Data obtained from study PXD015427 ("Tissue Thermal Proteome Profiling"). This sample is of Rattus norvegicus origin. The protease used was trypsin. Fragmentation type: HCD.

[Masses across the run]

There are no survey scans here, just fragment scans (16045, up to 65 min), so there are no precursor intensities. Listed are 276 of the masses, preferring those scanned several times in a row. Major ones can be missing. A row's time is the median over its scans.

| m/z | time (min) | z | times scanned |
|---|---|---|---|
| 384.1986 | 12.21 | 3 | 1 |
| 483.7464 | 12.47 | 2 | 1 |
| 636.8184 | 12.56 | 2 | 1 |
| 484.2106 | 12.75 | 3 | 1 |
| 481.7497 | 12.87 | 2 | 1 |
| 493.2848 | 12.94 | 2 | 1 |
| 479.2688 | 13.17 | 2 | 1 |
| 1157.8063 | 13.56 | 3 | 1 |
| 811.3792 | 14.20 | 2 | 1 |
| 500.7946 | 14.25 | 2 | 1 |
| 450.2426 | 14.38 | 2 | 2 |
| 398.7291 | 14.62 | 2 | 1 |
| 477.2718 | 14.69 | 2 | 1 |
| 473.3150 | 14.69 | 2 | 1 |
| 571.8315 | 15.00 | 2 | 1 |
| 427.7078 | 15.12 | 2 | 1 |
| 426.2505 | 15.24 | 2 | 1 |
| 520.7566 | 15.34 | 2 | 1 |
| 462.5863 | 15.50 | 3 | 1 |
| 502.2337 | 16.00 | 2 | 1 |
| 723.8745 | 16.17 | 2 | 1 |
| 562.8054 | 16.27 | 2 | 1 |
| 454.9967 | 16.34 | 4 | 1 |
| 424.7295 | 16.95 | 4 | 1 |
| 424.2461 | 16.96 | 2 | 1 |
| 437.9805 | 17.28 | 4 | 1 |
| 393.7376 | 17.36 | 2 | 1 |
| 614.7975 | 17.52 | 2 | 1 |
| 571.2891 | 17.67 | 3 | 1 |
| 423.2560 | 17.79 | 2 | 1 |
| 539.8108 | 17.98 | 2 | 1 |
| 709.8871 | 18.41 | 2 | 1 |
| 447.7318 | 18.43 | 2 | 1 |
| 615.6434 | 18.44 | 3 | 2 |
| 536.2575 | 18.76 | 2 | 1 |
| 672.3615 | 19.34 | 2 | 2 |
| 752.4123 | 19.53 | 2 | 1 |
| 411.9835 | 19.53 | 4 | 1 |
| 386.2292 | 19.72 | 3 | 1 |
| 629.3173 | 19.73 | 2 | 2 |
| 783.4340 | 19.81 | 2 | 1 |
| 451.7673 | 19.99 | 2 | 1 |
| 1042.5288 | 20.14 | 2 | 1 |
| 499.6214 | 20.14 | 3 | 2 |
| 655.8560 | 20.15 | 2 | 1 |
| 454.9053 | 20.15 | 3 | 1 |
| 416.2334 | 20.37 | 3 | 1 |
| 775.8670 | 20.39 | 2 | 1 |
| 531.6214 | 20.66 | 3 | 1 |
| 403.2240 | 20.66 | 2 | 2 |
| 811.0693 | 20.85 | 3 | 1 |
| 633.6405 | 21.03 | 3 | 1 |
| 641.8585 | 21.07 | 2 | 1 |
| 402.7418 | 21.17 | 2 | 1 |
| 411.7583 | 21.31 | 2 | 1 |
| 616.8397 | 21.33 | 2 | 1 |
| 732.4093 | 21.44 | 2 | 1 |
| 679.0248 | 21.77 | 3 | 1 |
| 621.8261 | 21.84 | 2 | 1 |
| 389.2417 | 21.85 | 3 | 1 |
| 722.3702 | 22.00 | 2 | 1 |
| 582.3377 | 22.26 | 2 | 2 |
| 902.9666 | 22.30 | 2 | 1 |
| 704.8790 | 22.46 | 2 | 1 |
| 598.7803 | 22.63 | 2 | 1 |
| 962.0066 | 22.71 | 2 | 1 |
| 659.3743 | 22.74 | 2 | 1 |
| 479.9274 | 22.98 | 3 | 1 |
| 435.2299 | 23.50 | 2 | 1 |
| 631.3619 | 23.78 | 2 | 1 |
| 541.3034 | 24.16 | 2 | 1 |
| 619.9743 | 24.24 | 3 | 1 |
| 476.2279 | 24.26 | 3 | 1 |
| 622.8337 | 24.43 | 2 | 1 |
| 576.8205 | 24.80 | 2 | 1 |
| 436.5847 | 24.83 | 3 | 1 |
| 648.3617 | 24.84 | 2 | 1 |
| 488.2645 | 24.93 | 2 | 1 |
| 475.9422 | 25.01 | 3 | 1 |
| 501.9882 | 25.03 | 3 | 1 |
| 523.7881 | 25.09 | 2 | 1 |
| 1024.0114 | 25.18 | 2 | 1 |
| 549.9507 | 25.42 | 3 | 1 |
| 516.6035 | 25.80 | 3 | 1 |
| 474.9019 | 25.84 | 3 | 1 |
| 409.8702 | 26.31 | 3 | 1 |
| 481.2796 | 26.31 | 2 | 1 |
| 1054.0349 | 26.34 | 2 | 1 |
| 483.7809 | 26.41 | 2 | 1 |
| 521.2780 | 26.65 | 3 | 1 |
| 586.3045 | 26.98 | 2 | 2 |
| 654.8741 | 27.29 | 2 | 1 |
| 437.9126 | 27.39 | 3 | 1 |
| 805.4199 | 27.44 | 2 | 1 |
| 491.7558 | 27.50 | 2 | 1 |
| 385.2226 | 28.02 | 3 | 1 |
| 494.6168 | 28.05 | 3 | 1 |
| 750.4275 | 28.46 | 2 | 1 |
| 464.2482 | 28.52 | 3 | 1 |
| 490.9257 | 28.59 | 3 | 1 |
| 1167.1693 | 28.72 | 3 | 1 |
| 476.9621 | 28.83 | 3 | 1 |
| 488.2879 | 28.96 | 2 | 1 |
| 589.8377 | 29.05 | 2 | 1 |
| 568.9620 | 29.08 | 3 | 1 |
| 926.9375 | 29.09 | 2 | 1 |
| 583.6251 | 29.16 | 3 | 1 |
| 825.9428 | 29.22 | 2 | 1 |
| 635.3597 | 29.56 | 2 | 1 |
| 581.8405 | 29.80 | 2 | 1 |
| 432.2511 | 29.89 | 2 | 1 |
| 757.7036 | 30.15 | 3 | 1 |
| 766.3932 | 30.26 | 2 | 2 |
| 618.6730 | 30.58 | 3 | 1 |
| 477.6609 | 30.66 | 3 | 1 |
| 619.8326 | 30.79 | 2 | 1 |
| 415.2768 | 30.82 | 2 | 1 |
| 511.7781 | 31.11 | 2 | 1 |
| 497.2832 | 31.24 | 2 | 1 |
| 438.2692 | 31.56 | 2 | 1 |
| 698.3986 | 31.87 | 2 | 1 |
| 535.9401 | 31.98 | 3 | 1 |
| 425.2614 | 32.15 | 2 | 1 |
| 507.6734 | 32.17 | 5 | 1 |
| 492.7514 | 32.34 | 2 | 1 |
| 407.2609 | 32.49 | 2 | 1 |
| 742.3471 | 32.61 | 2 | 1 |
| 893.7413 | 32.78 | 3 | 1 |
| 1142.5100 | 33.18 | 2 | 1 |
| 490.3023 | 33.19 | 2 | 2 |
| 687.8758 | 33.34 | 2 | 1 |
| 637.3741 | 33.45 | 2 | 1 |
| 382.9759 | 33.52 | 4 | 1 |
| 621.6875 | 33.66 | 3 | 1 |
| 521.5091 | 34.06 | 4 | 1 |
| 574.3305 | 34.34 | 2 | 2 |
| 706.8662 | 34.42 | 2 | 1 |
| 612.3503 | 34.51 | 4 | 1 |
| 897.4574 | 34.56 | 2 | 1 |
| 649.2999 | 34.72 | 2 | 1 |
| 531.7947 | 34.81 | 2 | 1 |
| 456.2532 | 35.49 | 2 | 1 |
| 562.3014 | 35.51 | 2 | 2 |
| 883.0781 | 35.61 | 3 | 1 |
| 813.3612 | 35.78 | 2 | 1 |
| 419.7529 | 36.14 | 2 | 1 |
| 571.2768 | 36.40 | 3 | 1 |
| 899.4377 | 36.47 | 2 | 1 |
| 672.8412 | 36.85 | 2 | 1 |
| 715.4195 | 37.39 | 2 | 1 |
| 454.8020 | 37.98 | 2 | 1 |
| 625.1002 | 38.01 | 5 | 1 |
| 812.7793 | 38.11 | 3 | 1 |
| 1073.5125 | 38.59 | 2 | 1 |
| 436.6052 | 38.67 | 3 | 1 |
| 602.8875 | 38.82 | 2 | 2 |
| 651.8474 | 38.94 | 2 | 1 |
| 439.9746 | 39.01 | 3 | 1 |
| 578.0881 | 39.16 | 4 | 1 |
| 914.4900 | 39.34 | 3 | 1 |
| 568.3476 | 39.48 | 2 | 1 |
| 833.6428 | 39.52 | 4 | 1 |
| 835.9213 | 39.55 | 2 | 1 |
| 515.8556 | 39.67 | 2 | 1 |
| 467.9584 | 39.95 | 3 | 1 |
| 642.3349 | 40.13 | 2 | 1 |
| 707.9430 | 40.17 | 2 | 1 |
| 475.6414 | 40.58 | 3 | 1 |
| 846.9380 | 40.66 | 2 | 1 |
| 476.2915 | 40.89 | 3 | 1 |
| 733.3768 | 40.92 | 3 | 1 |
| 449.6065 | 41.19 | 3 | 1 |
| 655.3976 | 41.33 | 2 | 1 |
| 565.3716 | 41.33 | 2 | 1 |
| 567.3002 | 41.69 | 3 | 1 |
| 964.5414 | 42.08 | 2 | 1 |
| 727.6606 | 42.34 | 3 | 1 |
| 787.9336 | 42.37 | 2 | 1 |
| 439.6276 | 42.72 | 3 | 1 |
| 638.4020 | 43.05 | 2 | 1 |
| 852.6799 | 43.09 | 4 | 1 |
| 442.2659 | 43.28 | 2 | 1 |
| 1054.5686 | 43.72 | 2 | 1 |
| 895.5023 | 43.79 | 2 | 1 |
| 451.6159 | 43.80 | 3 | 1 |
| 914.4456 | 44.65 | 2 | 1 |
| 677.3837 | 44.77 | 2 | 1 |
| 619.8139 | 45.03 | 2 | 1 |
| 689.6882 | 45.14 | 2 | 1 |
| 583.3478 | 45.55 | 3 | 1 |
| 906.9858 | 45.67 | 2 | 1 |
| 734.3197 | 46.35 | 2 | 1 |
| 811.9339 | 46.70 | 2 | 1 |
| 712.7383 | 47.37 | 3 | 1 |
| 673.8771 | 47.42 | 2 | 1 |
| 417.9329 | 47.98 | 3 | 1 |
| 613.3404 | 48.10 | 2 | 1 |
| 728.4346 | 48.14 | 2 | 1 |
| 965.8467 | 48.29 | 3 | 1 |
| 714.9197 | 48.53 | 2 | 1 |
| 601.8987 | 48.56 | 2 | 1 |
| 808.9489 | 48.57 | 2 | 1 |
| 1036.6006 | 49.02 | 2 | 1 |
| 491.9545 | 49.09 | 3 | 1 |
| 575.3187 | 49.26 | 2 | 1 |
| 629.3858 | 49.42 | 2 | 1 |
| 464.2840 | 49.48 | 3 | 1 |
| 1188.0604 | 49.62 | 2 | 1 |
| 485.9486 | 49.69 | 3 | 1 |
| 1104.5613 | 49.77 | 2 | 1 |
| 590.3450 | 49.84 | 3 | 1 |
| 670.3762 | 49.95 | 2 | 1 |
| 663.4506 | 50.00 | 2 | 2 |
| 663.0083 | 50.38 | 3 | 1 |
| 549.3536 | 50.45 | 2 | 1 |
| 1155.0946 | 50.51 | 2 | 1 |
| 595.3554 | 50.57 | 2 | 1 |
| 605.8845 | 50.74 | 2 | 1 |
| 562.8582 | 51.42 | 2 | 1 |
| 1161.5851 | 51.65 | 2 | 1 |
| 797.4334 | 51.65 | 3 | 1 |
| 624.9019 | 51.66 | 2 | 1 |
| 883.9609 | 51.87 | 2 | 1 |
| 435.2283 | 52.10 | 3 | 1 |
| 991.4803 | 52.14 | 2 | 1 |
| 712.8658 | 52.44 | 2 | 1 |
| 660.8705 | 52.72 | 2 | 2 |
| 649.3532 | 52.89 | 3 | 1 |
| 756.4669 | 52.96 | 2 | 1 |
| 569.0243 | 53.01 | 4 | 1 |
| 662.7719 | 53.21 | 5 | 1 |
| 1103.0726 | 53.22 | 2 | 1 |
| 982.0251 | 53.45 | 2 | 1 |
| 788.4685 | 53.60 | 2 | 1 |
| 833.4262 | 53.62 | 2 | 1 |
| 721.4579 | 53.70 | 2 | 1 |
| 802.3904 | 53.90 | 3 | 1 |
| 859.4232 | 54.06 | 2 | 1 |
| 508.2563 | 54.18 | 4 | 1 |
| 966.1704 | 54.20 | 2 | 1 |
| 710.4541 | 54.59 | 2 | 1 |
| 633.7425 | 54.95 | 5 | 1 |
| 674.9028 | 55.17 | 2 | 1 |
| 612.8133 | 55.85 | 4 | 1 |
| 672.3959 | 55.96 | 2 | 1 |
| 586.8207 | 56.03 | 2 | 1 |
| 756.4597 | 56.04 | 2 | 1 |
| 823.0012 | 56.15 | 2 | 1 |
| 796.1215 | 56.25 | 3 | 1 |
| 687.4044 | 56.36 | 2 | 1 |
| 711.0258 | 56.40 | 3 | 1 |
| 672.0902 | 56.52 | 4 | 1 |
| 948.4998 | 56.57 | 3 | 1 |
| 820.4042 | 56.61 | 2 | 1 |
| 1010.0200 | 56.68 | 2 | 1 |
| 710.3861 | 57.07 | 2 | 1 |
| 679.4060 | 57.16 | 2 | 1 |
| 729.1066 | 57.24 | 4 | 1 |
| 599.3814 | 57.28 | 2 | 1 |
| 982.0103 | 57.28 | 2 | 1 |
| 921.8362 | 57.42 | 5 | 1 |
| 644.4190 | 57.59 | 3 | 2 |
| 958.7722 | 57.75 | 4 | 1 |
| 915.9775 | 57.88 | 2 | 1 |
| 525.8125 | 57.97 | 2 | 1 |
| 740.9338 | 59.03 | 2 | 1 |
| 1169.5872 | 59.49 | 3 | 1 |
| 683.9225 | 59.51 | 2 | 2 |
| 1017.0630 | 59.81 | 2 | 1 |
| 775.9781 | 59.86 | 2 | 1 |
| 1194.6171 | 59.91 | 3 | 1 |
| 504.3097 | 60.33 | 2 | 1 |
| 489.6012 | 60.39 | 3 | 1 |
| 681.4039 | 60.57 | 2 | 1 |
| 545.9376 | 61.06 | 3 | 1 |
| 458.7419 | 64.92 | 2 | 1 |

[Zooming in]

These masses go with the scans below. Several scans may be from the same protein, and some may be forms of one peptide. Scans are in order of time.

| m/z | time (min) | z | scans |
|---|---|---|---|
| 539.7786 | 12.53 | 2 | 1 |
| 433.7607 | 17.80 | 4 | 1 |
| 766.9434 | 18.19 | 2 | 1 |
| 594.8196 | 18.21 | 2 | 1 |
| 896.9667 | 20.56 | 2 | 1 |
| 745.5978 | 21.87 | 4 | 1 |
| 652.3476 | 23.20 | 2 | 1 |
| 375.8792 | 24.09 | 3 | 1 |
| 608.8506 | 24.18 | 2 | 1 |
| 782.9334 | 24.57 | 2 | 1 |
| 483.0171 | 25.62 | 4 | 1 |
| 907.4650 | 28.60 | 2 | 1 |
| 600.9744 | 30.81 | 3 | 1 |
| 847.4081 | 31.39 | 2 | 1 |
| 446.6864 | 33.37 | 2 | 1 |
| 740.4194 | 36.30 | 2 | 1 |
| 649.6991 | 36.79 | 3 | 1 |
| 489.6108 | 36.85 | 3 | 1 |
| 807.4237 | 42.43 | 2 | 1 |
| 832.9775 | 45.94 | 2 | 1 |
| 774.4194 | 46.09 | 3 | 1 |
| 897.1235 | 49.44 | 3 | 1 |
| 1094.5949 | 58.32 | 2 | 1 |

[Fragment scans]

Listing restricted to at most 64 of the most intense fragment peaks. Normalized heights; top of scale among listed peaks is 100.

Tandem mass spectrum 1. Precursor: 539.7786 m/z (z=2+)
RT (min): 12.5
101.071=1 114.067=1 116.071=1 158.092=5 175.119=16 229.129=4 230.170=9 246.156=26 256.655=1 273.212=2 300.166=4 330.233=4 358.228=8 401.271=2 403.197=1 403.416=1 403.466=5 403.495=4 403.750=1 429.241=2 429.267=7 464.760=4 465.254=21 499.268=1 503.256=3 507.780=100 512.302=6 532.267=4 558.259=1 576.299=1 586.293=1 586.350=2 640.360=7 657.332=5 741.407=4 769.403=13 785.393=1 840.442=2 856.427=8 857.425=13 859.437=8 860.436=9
Explained peaks: Imm-Q at 101.07, y1-NH3 at 158.09, y1 at 175.12, y2-NH3 at 229.13, cleaved tag at 230.17, y2 at 246.16, a1 at 330.23, b1 at 358.23, a2 at 401.27, b2 at 429.27, y4 at 503.26, parent-CH4SO^2 at 507.78, b3-CH4SO at 512.30, b3 at 576.30, y5-CH4SO at 586.29, b4-CH4SO at 640.36, y6-CH4SO at 657.33, b5-CH4SO at 769.40, b6-CH4SO at 840.44
Possible peptides:
1) (tmt)-QAM(ox)QEAR (confident, 99%)
Source protein: Single-pass membrane and coiled-coil domain-containing protein 4 (Smco4, A6JND3)

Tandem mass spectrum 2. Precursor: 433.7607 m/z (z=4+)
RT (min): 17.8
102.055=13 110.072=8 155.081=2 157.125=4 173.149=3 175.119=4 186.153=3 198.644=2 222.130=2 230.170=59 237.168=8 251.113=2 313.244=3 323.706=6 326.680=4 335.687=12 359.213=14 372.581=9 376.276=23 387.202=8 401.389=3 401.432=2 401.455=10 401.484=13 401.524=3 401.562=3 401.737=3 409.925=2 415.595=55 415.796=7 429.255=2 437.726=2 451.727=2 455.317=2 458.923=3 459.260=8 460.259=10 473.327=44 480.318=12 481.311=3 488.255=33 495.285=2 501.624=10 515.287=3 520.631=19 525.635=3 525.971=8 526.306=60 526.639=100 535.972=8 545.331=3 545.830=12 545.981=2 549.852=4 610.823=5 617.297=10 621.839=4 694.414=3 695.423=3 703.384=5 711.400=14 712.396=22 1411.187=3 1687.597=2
Explained peaks: Imm-E at 102.06, cleaved tag at 230.17, y2^2 at 237.17, b1 at 359.21, y5^3 at 372.58, y1 at 376.28, b4^2 at 387.20, y6^3 at 415.60, y3^2 at 415.80, parent-H2O^4 at 429.26, b5^2 at 451.73, y2-H2O at 455.32, a2 at 460.26, y2 at 473.33, y4^2 at 480.32, b2 at 488.26, y5-NH3^2 at 549.85, b3 at 617.30, b6-NH3^2 at 621.84
Possible peptides:
1) (tmt)-EEEREK(tmt)PK(tmt) (confident, 99%)
Source protein: Arsenite-resistance protein 2 (Srrt, A0A8I6AM26)

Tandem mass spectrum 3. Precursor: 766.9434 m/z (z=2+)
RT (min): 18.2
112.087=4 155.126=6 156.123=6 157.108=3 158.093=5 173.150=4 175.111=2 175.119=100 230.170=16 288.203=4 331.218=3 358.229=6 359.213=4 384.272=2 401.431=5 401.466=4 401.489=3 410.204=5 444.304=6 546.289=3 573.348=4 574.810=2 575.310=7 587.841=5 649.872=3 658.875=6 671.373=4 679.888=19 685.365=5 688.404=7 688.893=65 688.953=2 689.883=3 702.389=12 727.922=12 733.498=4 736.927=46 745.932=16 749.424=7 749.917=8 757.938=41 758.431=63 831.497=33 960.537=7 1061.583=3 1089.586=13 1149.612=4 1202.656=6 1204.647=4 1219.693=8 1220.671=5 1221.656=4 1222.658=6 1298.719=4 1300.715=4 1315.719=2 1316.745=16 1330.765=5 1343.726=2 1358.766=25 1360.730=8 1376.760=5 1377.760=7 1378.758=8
Explained peaks: Imm-R-NH3 at 112.09, y1-H2O at 157.11, y1-NH3 at 158.09, y1 at 175.12, cleaved tag at 230.17, y2 at 331.22, b1 at 359.21, y3 at 444.30, y4 at 573.35, y7^2 at 587.84, b7-NH3^2 at 671.37, b7^2 at 679.89, y5-NH3 at 685.37, y5 at 702.39, parent-H2O^2 at 757.94, parent-NH3^2 at 758.43, b3 at 831.50, b4 at 960.54, a5 at 1061.58, b5 at 1089.59, b6 at 1202.66, a7 at 1330.77, b7 at 1358.77
Possible peptides:
1) (tmt)-EK(tmt)DEELRR (confident, 98%)
Source protein: Septin-4 (Septin4, A0A096MJN4) (or a close relative)

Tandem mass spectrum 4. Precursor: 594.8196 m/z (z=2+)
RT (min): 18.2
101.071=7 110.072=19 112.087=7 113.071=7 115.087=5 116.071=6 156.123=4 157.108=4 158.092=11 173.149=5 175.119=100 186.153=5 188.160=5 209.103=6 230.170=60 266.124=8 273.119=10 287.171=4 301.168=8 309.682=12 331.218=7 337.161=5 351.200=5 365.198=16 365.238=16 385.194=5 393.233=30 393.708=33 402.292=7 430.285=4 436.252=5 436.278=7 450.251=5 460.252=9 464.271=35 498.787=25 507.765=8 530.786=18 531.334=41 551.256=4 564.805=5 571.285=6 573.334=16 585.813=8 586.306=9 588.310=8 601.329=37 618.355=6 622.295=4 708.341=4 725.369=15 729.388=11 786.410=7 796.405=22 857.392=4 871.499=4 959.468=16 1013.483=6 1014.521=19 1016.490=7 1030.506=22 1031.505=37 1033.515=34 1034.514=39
Explained peaks: Imm-Q at 101.07, Imm-H at 110.07, Imm-R-NH3 at 112.09, y1-H2O at 157.11, y1-NH3 at 158.09, y1 at 175.12, internal AH at 209.10, cleaved tag at 230.17, internal HQ at 266.12, y2-NH3 at 273.12, internal AHQ at 337.16, b4^2 at 365.20, a1 at 365.24, b5-NH3^2 at 385.19, b1 at 393.23, b5^2 at 393.71, a2 at 436.28, b6^2 at 450.25, y4 at 460.25, b2 at 464.27, b7^2 at 507.77, y5-NH3 at 571.29, a3 at 573.33, parent-H2O^2 at 585.81, parent-NH3^2 at 586.31, y5 at 588.31, b3 at 601.33, y6-NH3 at 708.34, y6 at 725.37, b4 at 729.39, b5 at 786.41, y7 at 796.41, b7 at 1014.52
Possible peptides:
1) (tmt)-YAHQGLDR (confident, 99%)
Source protein: Perilipin (Plin3, A0A8I6A147)

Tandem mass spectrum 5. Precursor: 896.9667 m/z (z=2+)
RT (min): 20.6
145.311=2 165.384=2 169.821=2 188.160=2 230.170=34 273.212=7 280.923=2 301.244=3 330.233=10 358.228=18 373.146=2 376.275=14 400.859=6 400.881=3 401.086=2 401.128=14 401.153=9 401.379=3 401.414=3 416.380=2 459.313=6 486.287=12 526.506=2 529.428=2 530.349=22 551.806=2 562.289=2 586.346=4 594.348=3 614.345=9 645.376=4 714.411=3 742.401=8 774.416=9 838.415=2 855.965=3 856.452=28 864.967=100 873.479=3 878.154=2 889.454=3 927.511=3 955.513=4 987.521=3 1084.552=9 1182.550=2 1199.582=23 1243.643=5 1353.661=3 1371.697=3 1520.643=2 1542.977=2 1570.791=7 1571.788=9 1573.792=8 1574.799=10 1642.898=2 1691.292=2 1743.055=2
Explained peaks: cleaved tag at 230.17, a1 at 330.23, b1 at 358.23, y1 at 376.28, y2-CH4SO at 459.31, b2 at 486.29, y3-CH4SO at 530.35, a3 at 586.35, y3 at 594.35, b3 at 614.35, y4-CH4SO at 645.38, a4 at 714.41, b4 at 742.40, y5-CH4SO at 774.42, y5 at 838.42, b5 at 856.45, parent-CH4SO^2 at 864.97, b6 at 955.51, b7 at 1084.55, b8-NH3 at 1182.55, b8 at 1199.58, y9-CH4SO at 1243.64, b10-CH4SO at 1353.66, y10-CH4SO at 1371.70
Possible peptides:
1) (tmt)-QQQQNVEDAM(ox)K(tmt) (confident, 99%)
Source protein: BUD13 homolog (Bud13, Q4QQU1)

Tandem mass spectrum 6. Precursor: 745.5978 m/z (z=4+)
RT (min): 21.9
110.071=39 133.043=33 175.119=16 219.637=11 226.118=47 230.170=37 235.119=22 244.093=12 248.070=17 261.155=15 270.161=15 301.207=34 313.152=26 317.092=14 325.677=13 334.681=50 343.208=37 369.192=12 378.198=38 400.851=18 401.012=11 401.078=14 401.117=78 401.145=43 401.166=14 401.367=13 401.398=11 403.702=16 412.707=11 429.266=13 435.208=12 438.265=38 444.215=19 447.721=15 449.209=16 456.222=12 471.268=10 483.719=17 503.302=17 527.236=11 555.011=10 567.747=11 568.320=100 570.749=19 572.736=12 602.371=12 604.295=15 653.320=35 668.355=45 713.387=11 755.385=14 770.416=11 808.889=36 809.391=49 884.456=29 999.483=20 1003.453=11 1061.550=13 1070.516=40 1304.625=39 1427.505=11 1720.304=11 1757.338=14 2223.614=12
Explained peaks: Imm-H at 110.07, Imm-C(cam) at 133.04, y1 at 175.12, b2^2 at 219.64, internal PQ at 226.12, cleaved tag at 230.17, internal PH at 235.12, internal SC(cam) at 248.07, b3-H2O^2 at 261.16, b3^2 at 270.16, b1 at 301.21, internal PQS at 313.15, b4-H2O^2 at 325.68, b4^2 at 334.68, y3 at 343.21, b5-H2O^2 at 369.19, b5^2 at 378.20, b2 at 438.27, b6-H2O^2 at 449.21, y5 at 471.27, y6 at 568.32, b8-H2O^2 at 572.74, y12^2 at 604.30, b4 at 668.36, b5 at 755.39, y8 at 770.42, y16^2 at 808.89, y16^2 iso1 at 809.39, y9 at 884.46, y10 at 999.48, y11 at 1070.52, y13 at 1304.63
Possible peptides:
1) (tmt)-AHTESC(cam)SC(cam)SLPQSPHADNTTPGAPAR at M+1 (confident, 99%)
Source protein: cGMP-specific 3',5'-cyclic phosphodiesterase (Pde5a, O54735)

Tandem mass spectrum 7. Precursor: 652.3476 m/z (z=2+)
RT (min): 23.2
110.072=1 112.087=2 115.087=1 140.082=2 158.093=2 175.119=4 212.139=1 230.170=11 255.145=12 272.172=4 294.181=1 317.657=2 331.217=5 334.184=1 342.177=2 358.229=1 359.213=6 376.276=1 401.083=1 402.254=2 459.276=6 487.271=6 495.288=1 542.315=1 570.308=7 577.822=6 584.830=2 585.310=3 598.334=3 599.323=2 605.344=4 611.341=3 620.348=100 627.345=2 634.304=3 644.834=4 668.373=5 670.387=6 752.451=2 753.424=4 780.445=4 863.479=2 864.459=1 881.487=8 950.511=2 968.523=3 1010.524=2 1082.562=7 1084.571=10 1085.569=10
Explained peaks: Imm-R-NH3 at 112.09, y1-NH3 at 158.09, y1 at 175.12, cleaved tag at 230.17, y2-NH3 at 255.15, y2 at 272.17, a1 at 331.22, y3-NH3 at 342.18, b1 at 359.21, a2 at 459.28, b2 at 487.27, b3-CH4SO at 570.31, parent-CH4SO^2 at 620.35, b3 at 634.30, y6 at 670.39, y7-CH4SO at 753.42, b5-CH4SO at 780.45, y8-CH4SO at 881.49, b7-CH4SO at 968.52
Possible peptides:
1) (tmt)-EQM(ox)PLTSPR (confident, 99%)
Source protein: cGMP-specific 3',5'-cyclic phosphodiesterase (Pde5a, O54735)

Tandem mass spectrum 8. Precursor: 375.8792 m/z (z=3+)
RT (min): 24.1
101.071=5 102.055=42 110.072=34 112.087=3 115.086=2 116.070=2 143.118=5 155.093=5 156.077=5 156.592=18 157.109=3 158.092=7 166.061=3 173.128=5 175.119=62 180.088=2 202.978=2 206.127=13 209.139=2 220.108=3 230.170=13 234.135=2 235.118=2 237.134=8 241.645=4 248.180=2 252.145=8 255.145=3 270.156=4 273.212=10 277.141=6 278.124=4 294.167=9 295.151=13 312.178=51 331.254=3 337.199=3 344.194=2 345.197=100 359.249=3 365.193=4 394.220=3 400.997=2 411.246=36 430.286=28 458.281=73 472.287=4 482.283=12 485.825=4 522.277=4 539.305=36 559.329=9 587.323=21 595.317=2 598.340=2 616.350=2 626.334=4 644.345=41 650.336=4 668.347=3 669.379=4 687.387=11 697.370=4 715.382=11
Explained peaks: Imm-E at 102.06, Imm-H at 110.07, Imm-R-NH3 at 112.09, y2^2 at 156.59, y1-H2O at 157.11, y1-NH3 at 158.09, y1 at 175.12, y3^2 at 206.13, internal VH-CO at 209.14, cleaved tag at 230.17, internal VH at 237.13, y4^2 at 241.65, y5^2 at 270.16, y2-H2O at 294.17, y2-NH3 at 295.15, y2 at 312.18, b1 at 345.20, internal GAVH at 365.19, y3-NH3 at 394.22, y3 at 411.25, a2 at 430.29, b2 at 458.28, y4 at 482.28, y5-NH3 at 522.28, y5 at 539.31, a3 at 559.33, b3 at 587.32, a4 at 616.35, b4-H2O at 626.33, b4 at 644.35, y6-H2O at 650.34, y6 at 668.35, a5 at 687.39, b5-H2O at 697.37, b5 at 715.38
Possible peptides:
1) (tmt)-DLEGAVHR (confident, 99%)
Source protein: GRIP and coiled-coil domain-containing protein 2 (Gcc2, D3ZZL9)

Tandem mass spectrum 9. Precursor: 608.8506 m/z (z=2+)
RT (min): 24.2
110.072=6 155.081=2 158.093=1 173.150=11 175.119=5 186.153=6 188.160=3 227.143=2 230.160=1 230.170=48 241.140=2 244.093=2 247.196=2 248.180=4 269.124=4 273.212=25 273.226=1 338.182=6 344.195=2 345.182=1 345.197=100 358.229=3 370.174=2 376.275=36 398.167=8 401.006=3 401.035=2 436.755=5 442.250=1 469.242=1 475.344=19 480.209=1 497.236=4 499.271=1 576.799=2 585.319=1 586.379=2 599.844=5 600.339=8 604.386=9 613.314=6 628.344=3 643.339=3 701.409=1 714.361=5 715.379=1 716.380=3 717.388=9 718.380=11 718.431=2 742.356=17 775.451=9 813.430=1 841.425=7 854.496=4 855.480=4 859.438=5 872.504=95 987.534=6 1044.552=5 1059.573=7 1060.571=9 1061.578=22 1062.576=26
Explained peaks: internal PG at 155.08, cleaved tag at 230.17, internal NE at 244.09, internal PGN at 269.12, b1 at 345.20, y1 at 376.28, internal PGNE at 398.17, y6^2 at 436.76, b2 at 442.25, y2 at 475.34, internal PGNEV at 497.24, b3 at 499.27, a4 at 585.32, y3-H2O at 586.38, parent-H2O^2 at 599.84, parent-NH3^2 at 600.34, y3 at 604.39, b4 at 613.31, y4-NH3 at 701.41, a5 at 714.36, y4 at 718.43, b5 at 742.36, y5 at 775.45, a6 at 813.43, b6 at 841.43, y6-H2O at 854.50, y6-NH3 at 855.48, y6 at 872.50
Possible peptides:
1) (tmt)-DPGNEVK(tmt) (confident, 99%)
Source protein: Enoyl-CoA delta isomerase 2 (Eci2, Q5XIC0)

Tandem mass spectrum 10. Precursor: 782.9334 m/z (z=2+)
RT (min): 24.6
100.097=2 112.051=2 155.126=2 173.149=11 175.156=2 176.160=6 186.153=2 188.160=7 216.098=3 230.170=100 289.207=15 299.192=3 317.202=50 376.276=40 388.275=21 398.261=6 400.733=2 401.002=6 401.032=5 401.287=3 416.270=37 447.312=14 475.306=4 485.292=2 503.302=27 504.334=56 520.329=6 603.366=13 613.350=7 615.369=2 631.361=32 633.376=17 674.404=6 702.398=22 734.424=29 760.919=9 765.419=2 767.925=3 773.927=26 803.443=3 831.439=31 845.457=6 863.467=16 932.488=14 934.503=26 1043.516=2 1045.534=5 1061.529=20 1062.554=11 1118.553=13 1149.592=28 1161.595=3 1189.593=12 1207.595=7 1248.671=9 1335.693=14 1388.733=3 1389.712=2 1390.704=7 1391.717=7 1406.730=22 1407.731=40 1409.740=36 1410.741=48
Explained peaks: internal SQ at 216.10, cleaved tag at 230.17, a1 at 289.21, b1 at 317.20, y1 at 376.28, a2 at 388.28, b2-H2O at 398.26, b2 at 416.27, y2 at 447.31, a3 at 475.31, b3-H2O at 485.29, b3 at 503.30, y3 at 504.33, a4 at 603.37, b4-H2O at 613.35, y4-H2O at 615.37, b4 at 631.36, y4 at 633.38, a5 at 674.40, b5 at 702.40, y5 at 734.42, parent-H2O^2 at 773.93, a6 at 803.44, b6 at 831.44, y6-H2O at 845.46, y6 at 863.47, b7 at 932.49, y7 at 934.50, b8-H2O at 1043.52, y8-NH3 at 1045.53, b8 at 1061.53, y8 at 1062.55, b9 at 1118.55, y9 at 1149.59, a10 at 1161.60, b10 at 1189.59, y10 at 1248.67
Possible peptides:
1) (tmt)-SVSQAETEGAK(tmt) (confident, 99%)
Source protein: GRIP and coiled-coil domain-containing protein 2 (Gcc2, D3ZZL9)

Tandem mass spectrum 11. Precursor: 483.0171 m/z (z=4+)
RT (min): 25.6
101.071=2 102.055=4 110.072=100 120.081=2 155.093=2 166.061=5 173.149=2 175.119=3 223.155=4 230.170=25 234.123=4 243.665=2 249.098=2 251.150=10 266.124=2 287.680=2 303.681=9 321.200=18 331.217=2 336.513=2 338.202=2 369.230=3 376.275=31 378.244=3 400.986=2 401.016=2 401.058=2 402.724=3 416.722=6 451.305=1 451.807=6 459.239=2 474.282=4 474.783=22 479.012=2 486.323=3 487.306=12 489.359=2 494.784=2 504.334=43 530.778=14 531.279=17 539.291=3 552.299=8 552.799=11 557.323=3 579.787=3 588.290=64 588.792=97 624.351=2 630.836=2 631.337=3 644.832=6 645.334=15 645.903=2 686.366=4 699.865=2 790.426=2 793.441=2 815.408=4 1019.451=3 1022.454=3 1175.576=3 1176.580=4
Explained peaks: Imm-Q at 101.07, Imm-E at 102.06, Imm-H at 110.07, internal LH-CO at 223.16, cleaved tag at 230.17, internal LH at 251.15, internal HQ at 266.12, b3^2 at 287.68, y3^2 at 321.20, b1 at 331.22, y4-NH3^2 at 369.23, y1 at 376.28, b5^2 at 416.72, y2-H2O at 486.32, y2-NH3 at 487.31, y2 at 504.33, b7^2 at 530.78, b7^2 iso1 at 531.28, b3-NH3 at 557.32, b8^2 at 588.29, b9^2 at 644.83, b4-NH3 at 686.37, b5-NH3 at 815.41, b8 at 1175.58, b8 iso1 at 1176.58
Possible peptides:
1) (tmt)-TSREEIDDLHQK(tmt) (confident, 99%)
Source protein: GRIP and coiled-coil domain-containing protein 2 (Gcc2, D3ZZL9)

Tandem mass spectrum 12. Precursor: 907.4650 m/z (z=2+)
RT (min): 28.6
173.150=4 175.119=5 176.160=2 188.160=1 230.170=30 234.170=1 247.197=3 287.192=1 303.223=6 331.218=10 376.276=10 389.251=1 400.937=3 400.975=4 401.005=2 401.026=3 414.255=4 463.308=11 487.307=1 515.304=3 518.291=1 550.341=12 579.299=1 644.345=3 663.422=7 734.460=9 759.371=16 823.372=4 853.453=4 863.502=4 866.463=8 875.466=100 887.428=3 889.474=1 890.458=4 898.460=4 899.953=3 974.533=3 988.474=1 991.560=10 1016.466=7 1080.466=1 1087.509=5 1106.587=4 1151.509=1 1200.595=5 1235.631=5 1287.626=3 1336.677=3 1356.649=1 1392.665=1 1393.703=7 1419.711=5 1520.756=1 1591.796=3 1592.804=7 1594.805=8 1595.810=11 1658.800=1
Explained peaks: cleaved tag at 230.17, a1 at 303.22, b1 at 331.22, y1 at 376.28, b2-CH4SO at 414.26, y2 at 463.31, b3-CH4SO at 515.30, y3 at 550.34, b3 at 579.30, b4-CH4SO at 644.35, y4 at 663.42, y5 at 734.46, b5-CH4SO at 759.37, b5 at 823.37, y6 at 863.50, parent-CH4SO^2 at 875.47, b6-CH4SO at 887.43, parent-H2O^2 at 898.46, y7-NH3 at 974.53, y7 at 991.56, b7-CH4SO at 1016.47, b7 at 1080.47, b8-CH4SO at 1087.51, y8 at 1106.59, b8 at 1151.51, b9-CH4SO at 1200.60, y9 at 1235.63, b10-CH4SO at 1287.63, y10 at 1336.68, y11-CH4SO at 1419.71
Possible peptides:
1) (tmt)-TM(ox)TEDQEALSSK(tmt) (confident, 99%)
Source protein: GRIP and coiled-coil domain-containing protein 2 (Gcc2, D3ZZL9)

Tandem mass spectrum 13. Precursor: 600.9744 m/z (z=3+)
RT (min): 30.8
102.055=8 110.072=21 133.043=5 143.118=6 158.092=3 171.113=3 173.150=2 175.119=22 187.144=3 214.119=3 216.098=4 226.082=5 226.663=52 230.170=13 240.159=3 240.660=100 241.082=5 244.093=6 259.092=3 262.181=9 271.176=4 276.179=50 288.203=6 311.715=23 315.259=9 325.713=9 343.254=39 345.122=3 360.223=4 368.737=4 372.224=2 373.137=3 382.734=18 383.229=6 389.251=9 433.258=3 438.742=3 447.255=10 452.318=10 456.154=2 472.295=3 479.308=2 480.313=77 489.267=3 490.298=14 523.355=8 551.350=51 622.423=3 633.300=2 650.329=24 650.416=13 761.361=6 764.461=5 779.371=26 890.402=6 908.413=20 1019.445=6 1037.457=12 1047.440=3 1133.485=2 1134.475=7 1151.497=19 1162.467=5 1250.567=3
Explained peaks: Imm-E at 102.06, Imm-H at 110.07, Imm-C(cam) at 133.04, internal AV-CO at 143.12, y1-NH3 at 158.09, internal AV at 171.11, y1 at 175.12, internal VN at 214.12, internal NE-CO at 216.10, internal NE-H2O at 226.08, cleaved tag at 230.17, b2^2 at 240.66, internal EE-H2O at 241.08, internal NE at 244.09, internal EE at 259.09, y2-NH3 at 271.18, b3^2 at 276.18, y2 at 288.20, a1 at 315.26, b4^2 at 325.71, b1 at 343.25, y3-NH3 at 372.22, internal NEE at 373.14, b5^2 at 382.73, y3 at 389.25, b6-NH3^2 at 438.74, b6^2 at 447.26, a2 at 452.32, b2 at 480.31, y4 at 490.30, a3 at 523.36, b3 at 551.35, a4 at 622.42, y5-NH3 at 633.30, y5 at 650.33, b4 at 650.42, y6-H2O at 761.36, b5 at 764.46, y6 at 779.37, y7-H2O at 890.40, y7 at 908.41, y8-H2O at 1019.45, y8 at 1037.46, y9-H2O at 1133.49, y9-NH3 at 1134.48, y9 at 1151.50, y10 at 1250.57
Possible peptides:
1) (tmt)-LHAVNEEEC(cam)TTLR (confident, 99%)
Source protein: Enoyl-CoA delta isomerase 2 (Eci2, Q5XIC0)

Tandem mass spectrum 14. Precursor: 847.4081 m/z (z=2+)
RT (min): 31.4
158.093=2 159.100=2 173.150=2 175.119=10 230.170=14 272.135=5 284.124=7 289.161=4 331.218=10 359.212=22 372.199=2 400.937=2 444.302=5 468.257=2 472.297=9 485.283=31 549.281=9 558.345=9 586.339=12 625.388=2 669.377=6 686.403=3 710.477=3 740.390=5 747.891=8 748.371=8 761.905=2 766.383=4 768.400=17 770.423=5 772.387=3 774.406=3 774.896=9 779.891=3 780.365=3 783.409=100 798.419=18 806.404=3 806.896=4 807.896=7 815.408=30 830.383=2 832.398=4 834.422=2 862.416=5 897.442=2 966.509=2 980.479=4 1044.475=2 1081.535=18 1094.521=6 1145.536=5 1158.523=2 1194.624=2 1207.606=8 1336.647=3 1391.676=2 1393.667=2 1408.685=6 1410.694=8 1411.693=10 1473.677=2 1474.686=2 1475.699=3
Explained peaks: y1-NH3 at 158.09, y1 at 175.12, cleaved tag at 230.17, y2-NH3 at 272.14, internal PAD at 284.12, y2 at 289.16, a1 at 331.22, b1 at 359.21, y3-CH4SO at 372.20, a2 at 444.30, b2 at 472.30, y4-CH4SO at 485.28, y4 at 549.28, a3 at 558.35, b3 at 586.34, b4-CH4SO at 669.38, y7-CH4SO at 768.40, b5-CH4SO at 798.42, parent-CH4SO^2 at 815.41, y7 at 832.40, a5 at 834.42, b5 at 862.42, y8-CH4SO at 897.44, b7-CH4SO at 966.51, y9-CH4SO at 1044.48, b8-CH4SO at 1081.54, b8 at 1145.54, y10-CH4SO at 1158.52, b9-CH4SO at 1194.62
Possible peptides:
1) (tmt)-ELNM(ox)EPADLM(ox)NR (confident, 99%)
Source protein: cGMP-specific 3',5'-cyclic phosphodiesterase (Pde5a, O54735)

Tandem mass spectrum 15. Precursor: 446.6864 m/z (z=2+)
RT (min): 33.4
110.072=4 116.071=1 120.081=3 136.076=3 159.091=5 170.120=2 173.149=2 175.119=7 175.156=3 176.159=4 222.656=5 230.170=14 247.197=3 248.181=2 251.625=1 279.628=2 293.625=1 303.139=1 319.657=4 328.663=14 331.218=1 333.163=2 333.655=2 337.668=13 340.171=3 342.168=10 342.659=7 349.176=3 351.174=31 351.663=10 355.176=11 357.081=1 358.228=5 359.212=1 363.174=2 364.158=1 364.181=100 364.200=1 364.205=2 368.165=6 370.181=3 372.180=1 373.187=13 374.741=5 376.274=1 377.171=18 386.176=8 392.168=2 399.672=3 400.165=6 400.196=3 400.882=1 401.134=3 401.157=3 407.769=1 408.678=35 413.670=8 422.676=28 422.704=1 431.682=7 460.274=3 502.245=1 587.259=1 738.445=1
Explained peaks: -
Possible peptides: not identified

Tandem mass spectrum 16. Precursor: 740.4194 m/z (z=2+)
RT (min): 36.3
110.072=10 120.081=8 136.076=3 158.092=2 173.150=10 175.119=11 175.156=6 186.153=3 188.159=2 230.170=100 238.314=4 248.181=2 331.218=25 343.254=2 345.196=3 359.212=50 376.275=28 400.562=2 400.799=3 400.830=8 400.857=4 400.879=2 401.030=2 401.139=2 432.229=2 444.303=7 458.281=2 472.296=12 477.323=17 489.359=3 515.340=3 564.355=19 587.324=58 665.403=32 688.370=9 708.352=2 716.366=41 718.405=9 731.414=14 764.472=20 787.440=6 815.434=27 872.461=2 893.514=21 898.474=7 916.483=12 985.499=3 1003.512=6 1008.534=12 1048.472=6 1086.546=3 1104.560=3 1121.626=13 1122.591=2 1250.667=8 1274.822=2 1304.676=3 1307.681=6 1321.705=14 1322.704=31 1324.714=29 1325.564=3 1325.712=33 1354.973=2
Explained peaks: cleaved tag at 230.17, a1 at 331.22, b1 at 359.21, y1 at 376.28, a2 at 444.30, b2 at 472.30, y2 at 477.32, y3 at 564.36, b3 at 587.32, y4 at 665.40, a4 at 688.37, b4 at 716.37, parent-H2O^2 at 731.41, y5 at 764.47, a5 at 787.44, b5 at 815.43, y6 at 893.51, b6-H2O at 898.47, b6 at 916.48, b7-H2O at 985.50, b7 at 1003.51, y7 at 1008.53, b8-H2O at 1086.55, b8 at 1104.56, y8 at 1121.63
Possible peptides:
1) (tmt)-ELDEVTSTK(tmt) (confident, 99%)
Source protein: GRIP and coiled-coil domain-containing protein 2 (Gcc2, D3ZZL9)

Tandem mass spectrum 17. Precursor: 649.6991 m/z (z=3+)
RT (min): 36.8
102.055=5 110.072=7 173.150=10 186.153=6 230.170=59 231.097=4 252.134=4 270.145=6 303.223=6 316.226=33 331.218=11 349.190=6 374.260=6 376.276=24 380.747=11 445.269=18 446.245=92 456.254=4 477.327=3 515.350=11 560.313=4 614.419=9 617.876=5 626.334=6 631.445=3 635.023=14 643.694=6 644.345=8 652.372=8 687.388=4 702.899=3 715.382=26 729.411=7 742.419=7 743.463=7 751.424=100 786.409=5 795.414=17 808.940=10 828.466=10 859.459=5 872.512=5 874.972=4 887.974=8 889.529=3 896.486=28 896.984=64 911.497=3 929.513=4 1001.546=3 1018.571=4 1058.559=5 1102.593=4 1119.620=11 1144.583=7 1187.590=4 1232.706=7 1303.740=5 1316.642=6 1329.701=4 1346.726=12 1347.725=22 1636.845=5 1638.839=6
Explained peaks: Imm-E at 102.06, cleaved tag at 230.17, internal TE at 231.10, internal PTA-H2O at 252.13, internal PTA at 270.15, a1 at 303.22, y3^2 at 316.23, b1 at 331.22, y1 at 376.28, y4^2 at 380.75, y5^2 at 445.27, b2 at 446.25, y2-NH3 at 515.35, y7^2 at 560.31, y3-NH3 at 614.42, b4-H2O at 626.33, y3 at 631.45, parent-H2O^3 at 643.69, b4 at 644.35, y9^2 at 652.37, a5 at 687.39, y10^2 at 702.90, b5 at 715.38, y11-H2O^2 at 742.42, y4-NH3 at 743.46, y11^2 at 751.42, b12^2 at 786.41, y12^2 at 808.94, b6 at 828.47, y5 at 889.53, b7-H2O at 911.50, b7 at 929.51, y6-NH3 at 1001.55, y6 at 1018.57, b8 at 1058.56, y7-NH3 at 1102.59, y7 at 1119.62, b9 at 1187.59, y8 at 1232.71, y9 at 1303.74, b10 at 1316.64
Possible peptides:
1) (tmt)-TDPTALTEEEVRK(tmt) (confident, 99%)
Source protein: Monofunctional C1-tetrahydrofolate synthase, mitochondrial (Mthfd1l, B2GUZ3)

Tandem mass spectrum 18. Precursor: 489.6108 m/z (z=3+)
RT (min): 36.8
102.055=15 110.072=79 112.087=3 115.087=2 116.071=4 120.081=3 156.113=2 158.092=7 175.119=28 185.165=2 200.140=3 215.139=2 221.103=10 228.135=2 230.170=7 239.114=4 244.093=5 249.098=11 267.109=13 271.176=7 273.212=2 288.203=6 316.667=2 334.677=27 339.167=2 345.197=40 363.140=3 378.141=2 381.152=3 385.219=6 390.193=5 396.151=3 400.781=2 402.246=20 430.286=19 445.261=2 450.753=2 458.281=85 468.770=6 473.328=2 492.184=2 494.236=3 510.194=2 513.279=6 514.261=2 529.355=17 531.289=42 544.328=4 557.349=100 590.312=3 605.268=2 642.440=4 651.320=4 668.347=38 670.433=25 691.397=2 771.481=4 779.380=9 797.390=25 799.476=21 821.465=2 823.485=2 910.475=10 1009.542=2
Explained peaks: Imm-E at 102.06, Imm-H at 110.07, Imm-R-NH3 at 112.09, y1-NH3 at 158.09, y1 at 175.12, internal NL-CO at 200.14, internal NL at 228.14, cleaved tag at 230.17, internal EH-CO at 239.11, internal EN at 244.09, internal EH-H2O at 249.10, internal EH at 267.11, y2-NH3 at 271.18, y2 at 288.20, y5^2 at 334.68, b1 at 345.20, internal HEN-H2O at 363.14, internal EHE-H2O at 378.14, internal HEN at 381.15, y3-NH3 at 385.22, y6-H2O^2 at 390.19, internal EHE at 396.15, y3 at 402.25, a2 at 430.29, b2 at 458.28, b6^2 at 468.77, internal HENL at 494.24, internal EHEN at 510.19, y4-H2O at 513.28, y4-NH3 at 514.26, a3 at 529.36, y4 at 531.29, b3 at 557.35, b8^2 at 590.31, a4 at 642.44, y5-NH3 at 651.32, y5 at 668.35, b4 at 670.43, a5 at 771.48, y6-H2O at 779.38, y6 at 797.39, b5 at 799.48, y7 at 910.48, y8 at 1009.54
Possible peptides:
1) (tmt)-DLVIEHENLR (confident, 99%)
Source protein: GRIP and coiled-coil domain-containing protein 2 (Gcc2, D3ZZL9)

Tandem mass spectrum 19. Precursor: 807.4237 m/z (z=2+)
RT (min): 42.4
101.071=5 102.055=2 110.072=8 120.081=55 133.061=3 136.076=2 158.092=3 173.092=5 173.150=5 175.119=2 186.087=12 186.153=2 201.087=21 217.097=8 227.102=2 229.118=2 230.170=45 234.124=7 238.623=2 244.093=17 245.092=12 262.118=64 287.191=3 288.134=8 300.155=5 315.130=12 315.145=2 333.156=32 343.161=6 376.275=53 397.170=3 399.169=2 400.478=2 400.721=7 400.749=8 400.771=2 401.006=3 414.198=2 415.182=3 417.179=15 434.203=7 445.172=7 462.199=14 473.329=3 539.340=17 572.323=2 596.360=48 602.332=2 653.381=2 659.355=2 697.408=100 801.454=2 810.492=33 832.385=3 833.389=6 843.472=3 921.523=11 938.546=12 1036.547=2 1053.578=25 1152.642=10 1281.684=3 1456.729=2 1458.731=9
Explained peaks: Imm-Q at 101.07, Imm-E at 102.06, Imm-F at 120.08, Imm-Y at 136.08, internal NA-CO at 158.09, internal AE-CO at 173.09, internal NA at 186.09, internal AE at 201.09, internal EV at 229.12, cleaved tag at 230.17, a2 at 234.12, internal DQ at 244.09, b2-NH3 at 245.09, b2 at 262.12, internal AEV at 300.16, internal NAE at 315.13, b3-H2O at 315.15, b3 at 333.16, internal VDQ at 343.16, y1 at 376.28, internal NAEV at 414.20, internal AEVD at 415.18, a4 at 434.20, b4-NH3 at 445.17, b4 at 462.20, y2 at 539.34, y3 at 596.36, y4 at 697.41, y5 at 810.49, y6-NH3 at 921.52, y6 at 938.55, y7-NH3 at 1036.55, y7 at 1053.58, y8 at 1152.64, y9 at 1281.68
Possible peptides:
1) FNAEVDQITGYK(tmt) (confident, 99%)
Source protein: cGMP-specific 3',5'-cyclic phosphodiesterase (Pde5a, O54735)

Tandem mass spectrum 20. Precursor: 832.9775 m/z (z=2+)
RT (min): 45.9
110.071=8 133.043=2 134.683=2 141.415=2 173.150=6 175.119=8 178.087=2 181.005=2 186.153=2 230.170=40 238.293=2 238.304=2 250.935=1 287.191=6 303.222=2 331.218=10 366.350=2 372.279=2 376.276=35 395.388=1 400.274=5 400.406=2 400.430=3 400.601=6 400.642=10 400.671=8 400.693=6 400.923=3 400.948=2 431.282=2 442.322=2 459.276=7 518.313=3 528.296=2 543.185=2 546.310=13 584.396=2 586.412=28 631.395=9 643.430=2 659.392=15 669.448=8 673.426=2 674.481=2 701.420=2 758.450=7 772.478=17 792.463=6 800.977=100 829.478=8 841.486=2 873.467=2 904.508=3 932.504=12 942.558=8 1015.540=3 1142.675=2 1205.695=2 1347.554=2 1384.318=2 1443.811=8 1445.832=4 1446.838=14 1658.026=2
Explained peaks: Imm-C(cam) at 133.04, cleaved tag at 230.17, a1 at 303.22, b1 at 331.22, y1 at 376.28, a2 at 431.28, b2 at 459.28, a3 at 518.31, b3-H2O at 528.30, b3 at 546.31, y3 at 586.41, a4 at 631.40, b4 at 659.39, y4-CH4SO at 669.45, b5 at 772.48, parent-CH4SO^2 at 800.98, y5-CH4SO at 829.48, a6 at 904.51, b6 at 932.50, y6-CH4SO at 942.56, b7-CH4SO at 1015.54, y8-CH4SO at 1142.68
Possible peptides:
1) (tmt)-TQSILC(cam)M(ox)PIK(tmt) (confident, 99%)
Source protein: cGMP-specific 3',5'-cyclic phosphodiesterase (Pde5a, O54735)

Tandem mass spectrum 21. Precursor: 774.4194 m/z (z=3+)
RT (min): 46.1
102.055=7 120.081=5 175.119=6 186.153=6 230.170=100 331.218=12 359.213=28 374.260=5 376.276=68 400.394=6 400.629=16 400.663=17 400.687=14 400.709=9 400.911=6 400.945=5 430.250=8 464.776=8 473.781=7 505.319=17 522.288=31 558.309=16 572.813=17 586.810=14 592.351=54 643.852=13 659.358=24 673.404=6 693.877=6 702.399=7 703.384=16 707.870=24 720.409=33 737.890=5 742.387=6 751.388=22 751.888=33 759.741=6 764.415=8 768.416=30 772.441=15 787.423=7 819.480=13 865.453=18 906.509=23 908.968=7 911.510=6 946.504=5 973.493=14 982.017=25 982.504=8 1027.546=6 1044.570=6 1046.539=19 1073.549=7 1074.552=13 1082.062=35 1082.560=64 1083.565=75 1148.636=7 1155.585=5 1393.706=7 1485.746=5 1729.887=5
Explained peaks: Imm-E at 102.06, cleaved tag at 230.17, a1 at 331.22, b1 at 359.21, y1 at 376.28, b2 at 430.25, b6^2 at 464.78, y2 at 505.32, b7^2 at 522.29, b3 at 558.31, b8^2 at 586.81, y3 at 592.35, b4 at 659.36, y4-H2O at 702.40, y4-NH3 at 703.38, b10^2 at 707.87, y4 at 720.41, b11-H2O^2 at 742.39, b11^2 at 751.39, b11^2 iso1 at 751.89, parent-NH3^3 at 768.42, b5 at 772.44, y5 at 819.48, y6 at 906.51, b6-NH3 at 911.51, y8 at 1148.64, b8-NH3 at 1155.59
Possible peptides:
1) (tmt)-EAQTLRDELESVQSEK(tmt) at M+1 (confident, 99%)
Source protein: GRIP and coiled-coil domain-containing protein 2 (Gcc2, D3ZZL9)

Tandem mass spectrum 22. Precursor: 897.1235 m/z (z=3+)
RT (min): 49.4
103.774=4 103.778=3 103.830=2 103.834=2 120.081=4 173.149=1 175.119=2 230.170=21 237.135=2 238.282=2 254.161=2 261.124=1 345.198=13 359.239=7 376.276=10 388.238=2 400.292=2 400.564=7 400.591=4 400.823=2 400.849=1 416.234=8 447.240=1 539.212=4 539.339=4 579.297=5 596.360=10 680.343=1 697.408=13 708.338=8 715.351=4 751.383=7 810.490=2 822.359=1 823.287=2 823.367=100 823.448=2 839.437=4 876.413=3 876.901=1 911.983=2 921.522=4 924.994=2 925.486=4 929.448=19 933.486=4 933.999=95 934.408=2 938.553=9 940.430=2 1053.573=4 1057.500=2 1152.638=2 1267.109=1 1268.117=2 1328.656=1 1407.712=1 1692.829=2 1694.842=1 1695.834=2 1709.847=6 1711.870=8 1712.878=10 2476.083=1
Compared with scan 19, the neutral mass is about 1075.52 Da heavier. Shared peaks include scan 19's y1, y2, y3, y4, y5, y6, y7 and y8.
Explained peaks: Imm-F at 120.08, cleaved tag at 230.17, internal PR at 254.16, b1 at 345.20, y1 at 376.28, a2 at 388.24, b2 at 416.23, y2 at 539.34, b3 at 579.30, y3 at 596.36, a4 at 680.34, y4 at 697.41, b4 at 708.34, internal PRFNAE at 715.35, y5 at 810.49, b5 at 823.37, b13^2 at 876.41, y6-NH3 at 921.52, y14-H2O^2 at 924.99, y14-NH3^2 at 925.49, y14^2 at 934.00, y6 at 938.55, b14^2 at 940.43, y7 at 1053.57, y8 at 1152.64
Possible peptides:
1) (tmt)-DAYEDPRFNAEVDQITGYK(tmt) (confident, 99%)
Source protein: cGMP-specific 3',5'-cyclic phosphodiesterase (Pde5a, O54735)

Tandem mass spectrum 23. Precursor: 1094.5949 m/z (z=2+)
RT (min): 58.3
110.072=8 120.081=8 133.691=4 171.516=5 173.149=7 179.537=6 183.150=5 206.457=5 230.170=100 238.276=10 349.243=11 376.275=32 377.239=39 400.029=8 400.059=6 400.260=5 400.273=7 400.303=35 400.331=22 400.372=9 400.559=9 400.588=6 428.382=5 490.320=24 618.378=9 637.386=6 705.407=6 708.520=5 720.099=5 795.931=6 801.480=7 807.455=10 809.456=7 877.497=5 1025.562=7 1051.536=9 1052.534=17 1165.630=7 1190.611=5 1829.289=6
Explained peaks: Imm-F at 120.08, cleaved tag at 230.17, a1 at 349.24, y1 at 376.28, b1 at 377.24, b2 at 490.32, y3 at 618.38, b3 at 637.39, y4 at 705.41, y6 at 877.50, b7 at 1051.54
Possible peptides:
1) (tmt)-FIFGNQDLFATSQNK(tmt) (confident, 99%)
Source protein: E3 ubiquitin-protein ligase (Itch, A0A0G2K9T1)

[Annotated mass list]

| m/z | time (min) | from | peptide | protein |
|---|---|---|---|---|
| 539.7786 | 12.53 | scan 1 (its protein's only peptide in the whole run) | (tmt)-QAM(ox)QEAR | Smco4 (rests on one peptide) |
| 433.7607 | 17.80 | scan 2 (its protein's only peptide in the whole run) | (tmt)-EEEREK(tmt)PK(tmt) | Srrt (rests on one peptide) |
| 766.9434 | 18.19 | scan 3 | (tmt)-EK(tmt)DEELRR | Septin4 (or a close relative) |
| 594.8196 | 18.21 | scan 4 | (tmt)-YAHQGLDR | Plin3 |
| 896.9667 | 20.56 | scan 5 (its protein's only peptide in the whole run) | (tmt)-QQQQNVEDAM(ox)K(tmt) | Bud13 (rests on one peptide) |
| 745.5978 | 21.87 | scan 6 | (tmt)-AHTESC(cam)SC(cam)SLPQSPHADNTTPGAPAR at M+1 | Pde5a |
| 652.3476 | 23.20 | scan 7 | (tmt)-EQM(ox)PLTSPR | Pde5a |
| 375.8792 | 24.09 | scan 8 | (tmt)-DLEGAVHR | Gcc2 |
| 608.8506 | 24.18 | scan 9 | (tmt)-DPGNEVK(tmt) | Eci2 |
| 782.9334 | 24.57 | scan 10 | (tmt)-SVSQAETEGAK(tmt) | Gcc2 |
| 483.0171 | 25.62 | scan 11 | (tmt)-TSREEIDDLHQK(tmt) | Gcc2 |
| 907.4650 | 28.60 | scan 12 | (tmt)-TM(ox)TEDQEALSSK(tmt) | Gcc2 |
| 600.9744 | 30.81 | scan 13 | (tmt)-LHAVNEEEC(cam)TTLR | Eci2 |
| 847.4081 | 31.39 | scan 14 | (tmt)-ELNM(ox)EPADLM(ox)NR | Pde5a |
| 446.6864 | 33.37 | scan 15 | unknown | - |
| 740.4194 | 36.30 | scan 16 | (tmt)-ELDEVTSTK(tmt) | Gcc2 |
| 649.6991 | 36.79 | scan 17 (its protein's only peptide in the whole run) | (tmt)-TDPTALTEEEVRK(tmt) | Mthfd1l (rests on one peptide) |
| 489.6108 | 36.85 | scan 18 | (tmt)-DLVIEHENLR | Gcc2 |
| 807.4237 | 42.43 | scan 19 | FNAEVDQITGYK(tmt) | Pde5a |
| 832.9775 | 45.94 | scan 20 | (tmt)-TQSILC(cam)M(ox)PIK(tmt) | Pde5a |
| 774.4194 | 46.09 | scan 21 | (tmt)-EAQTLRDELESVQSEK(tmt) at M+1 | Gcc2 |
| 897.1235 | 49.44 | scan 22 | (tmt)-DAYEDPRFNAEVDQITGYK(tmt) | Pde5a |
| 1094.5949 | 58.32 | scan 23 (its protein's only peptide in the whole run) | (tmt)-FIFGNQDLFATSQNK(tmt) | Itch (rests on one peptide) |

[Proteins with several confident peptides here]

- Scans 6, 7, 14, 19, 20 and 22: 6 peptides of cGMP-specific 3',5'-cyclic phosphodiesterase (Pde5a, O54735). These scans cover residues 32-57, 90-98, 202-230 and 754-765 of its 833 residues.
- Scans 8, 10, 11, 12, 16, 18 and 21: 7 peptides of GRIP and coiled-coil domain-containing protein 2 (Gcc2, D3ZZL9). These scans cover residues 154-161, 599-610, 666-677, 836-844, 890-899, 978-993 and 1329-1339 of its 1679 residues.
- Scans 9 and 13: 2 peptides of Enoyl-CoA delta isomerase 2 (Eci2, Q5XIC0). These scans cover residues 54-60 and 357-369 of its 391 residues.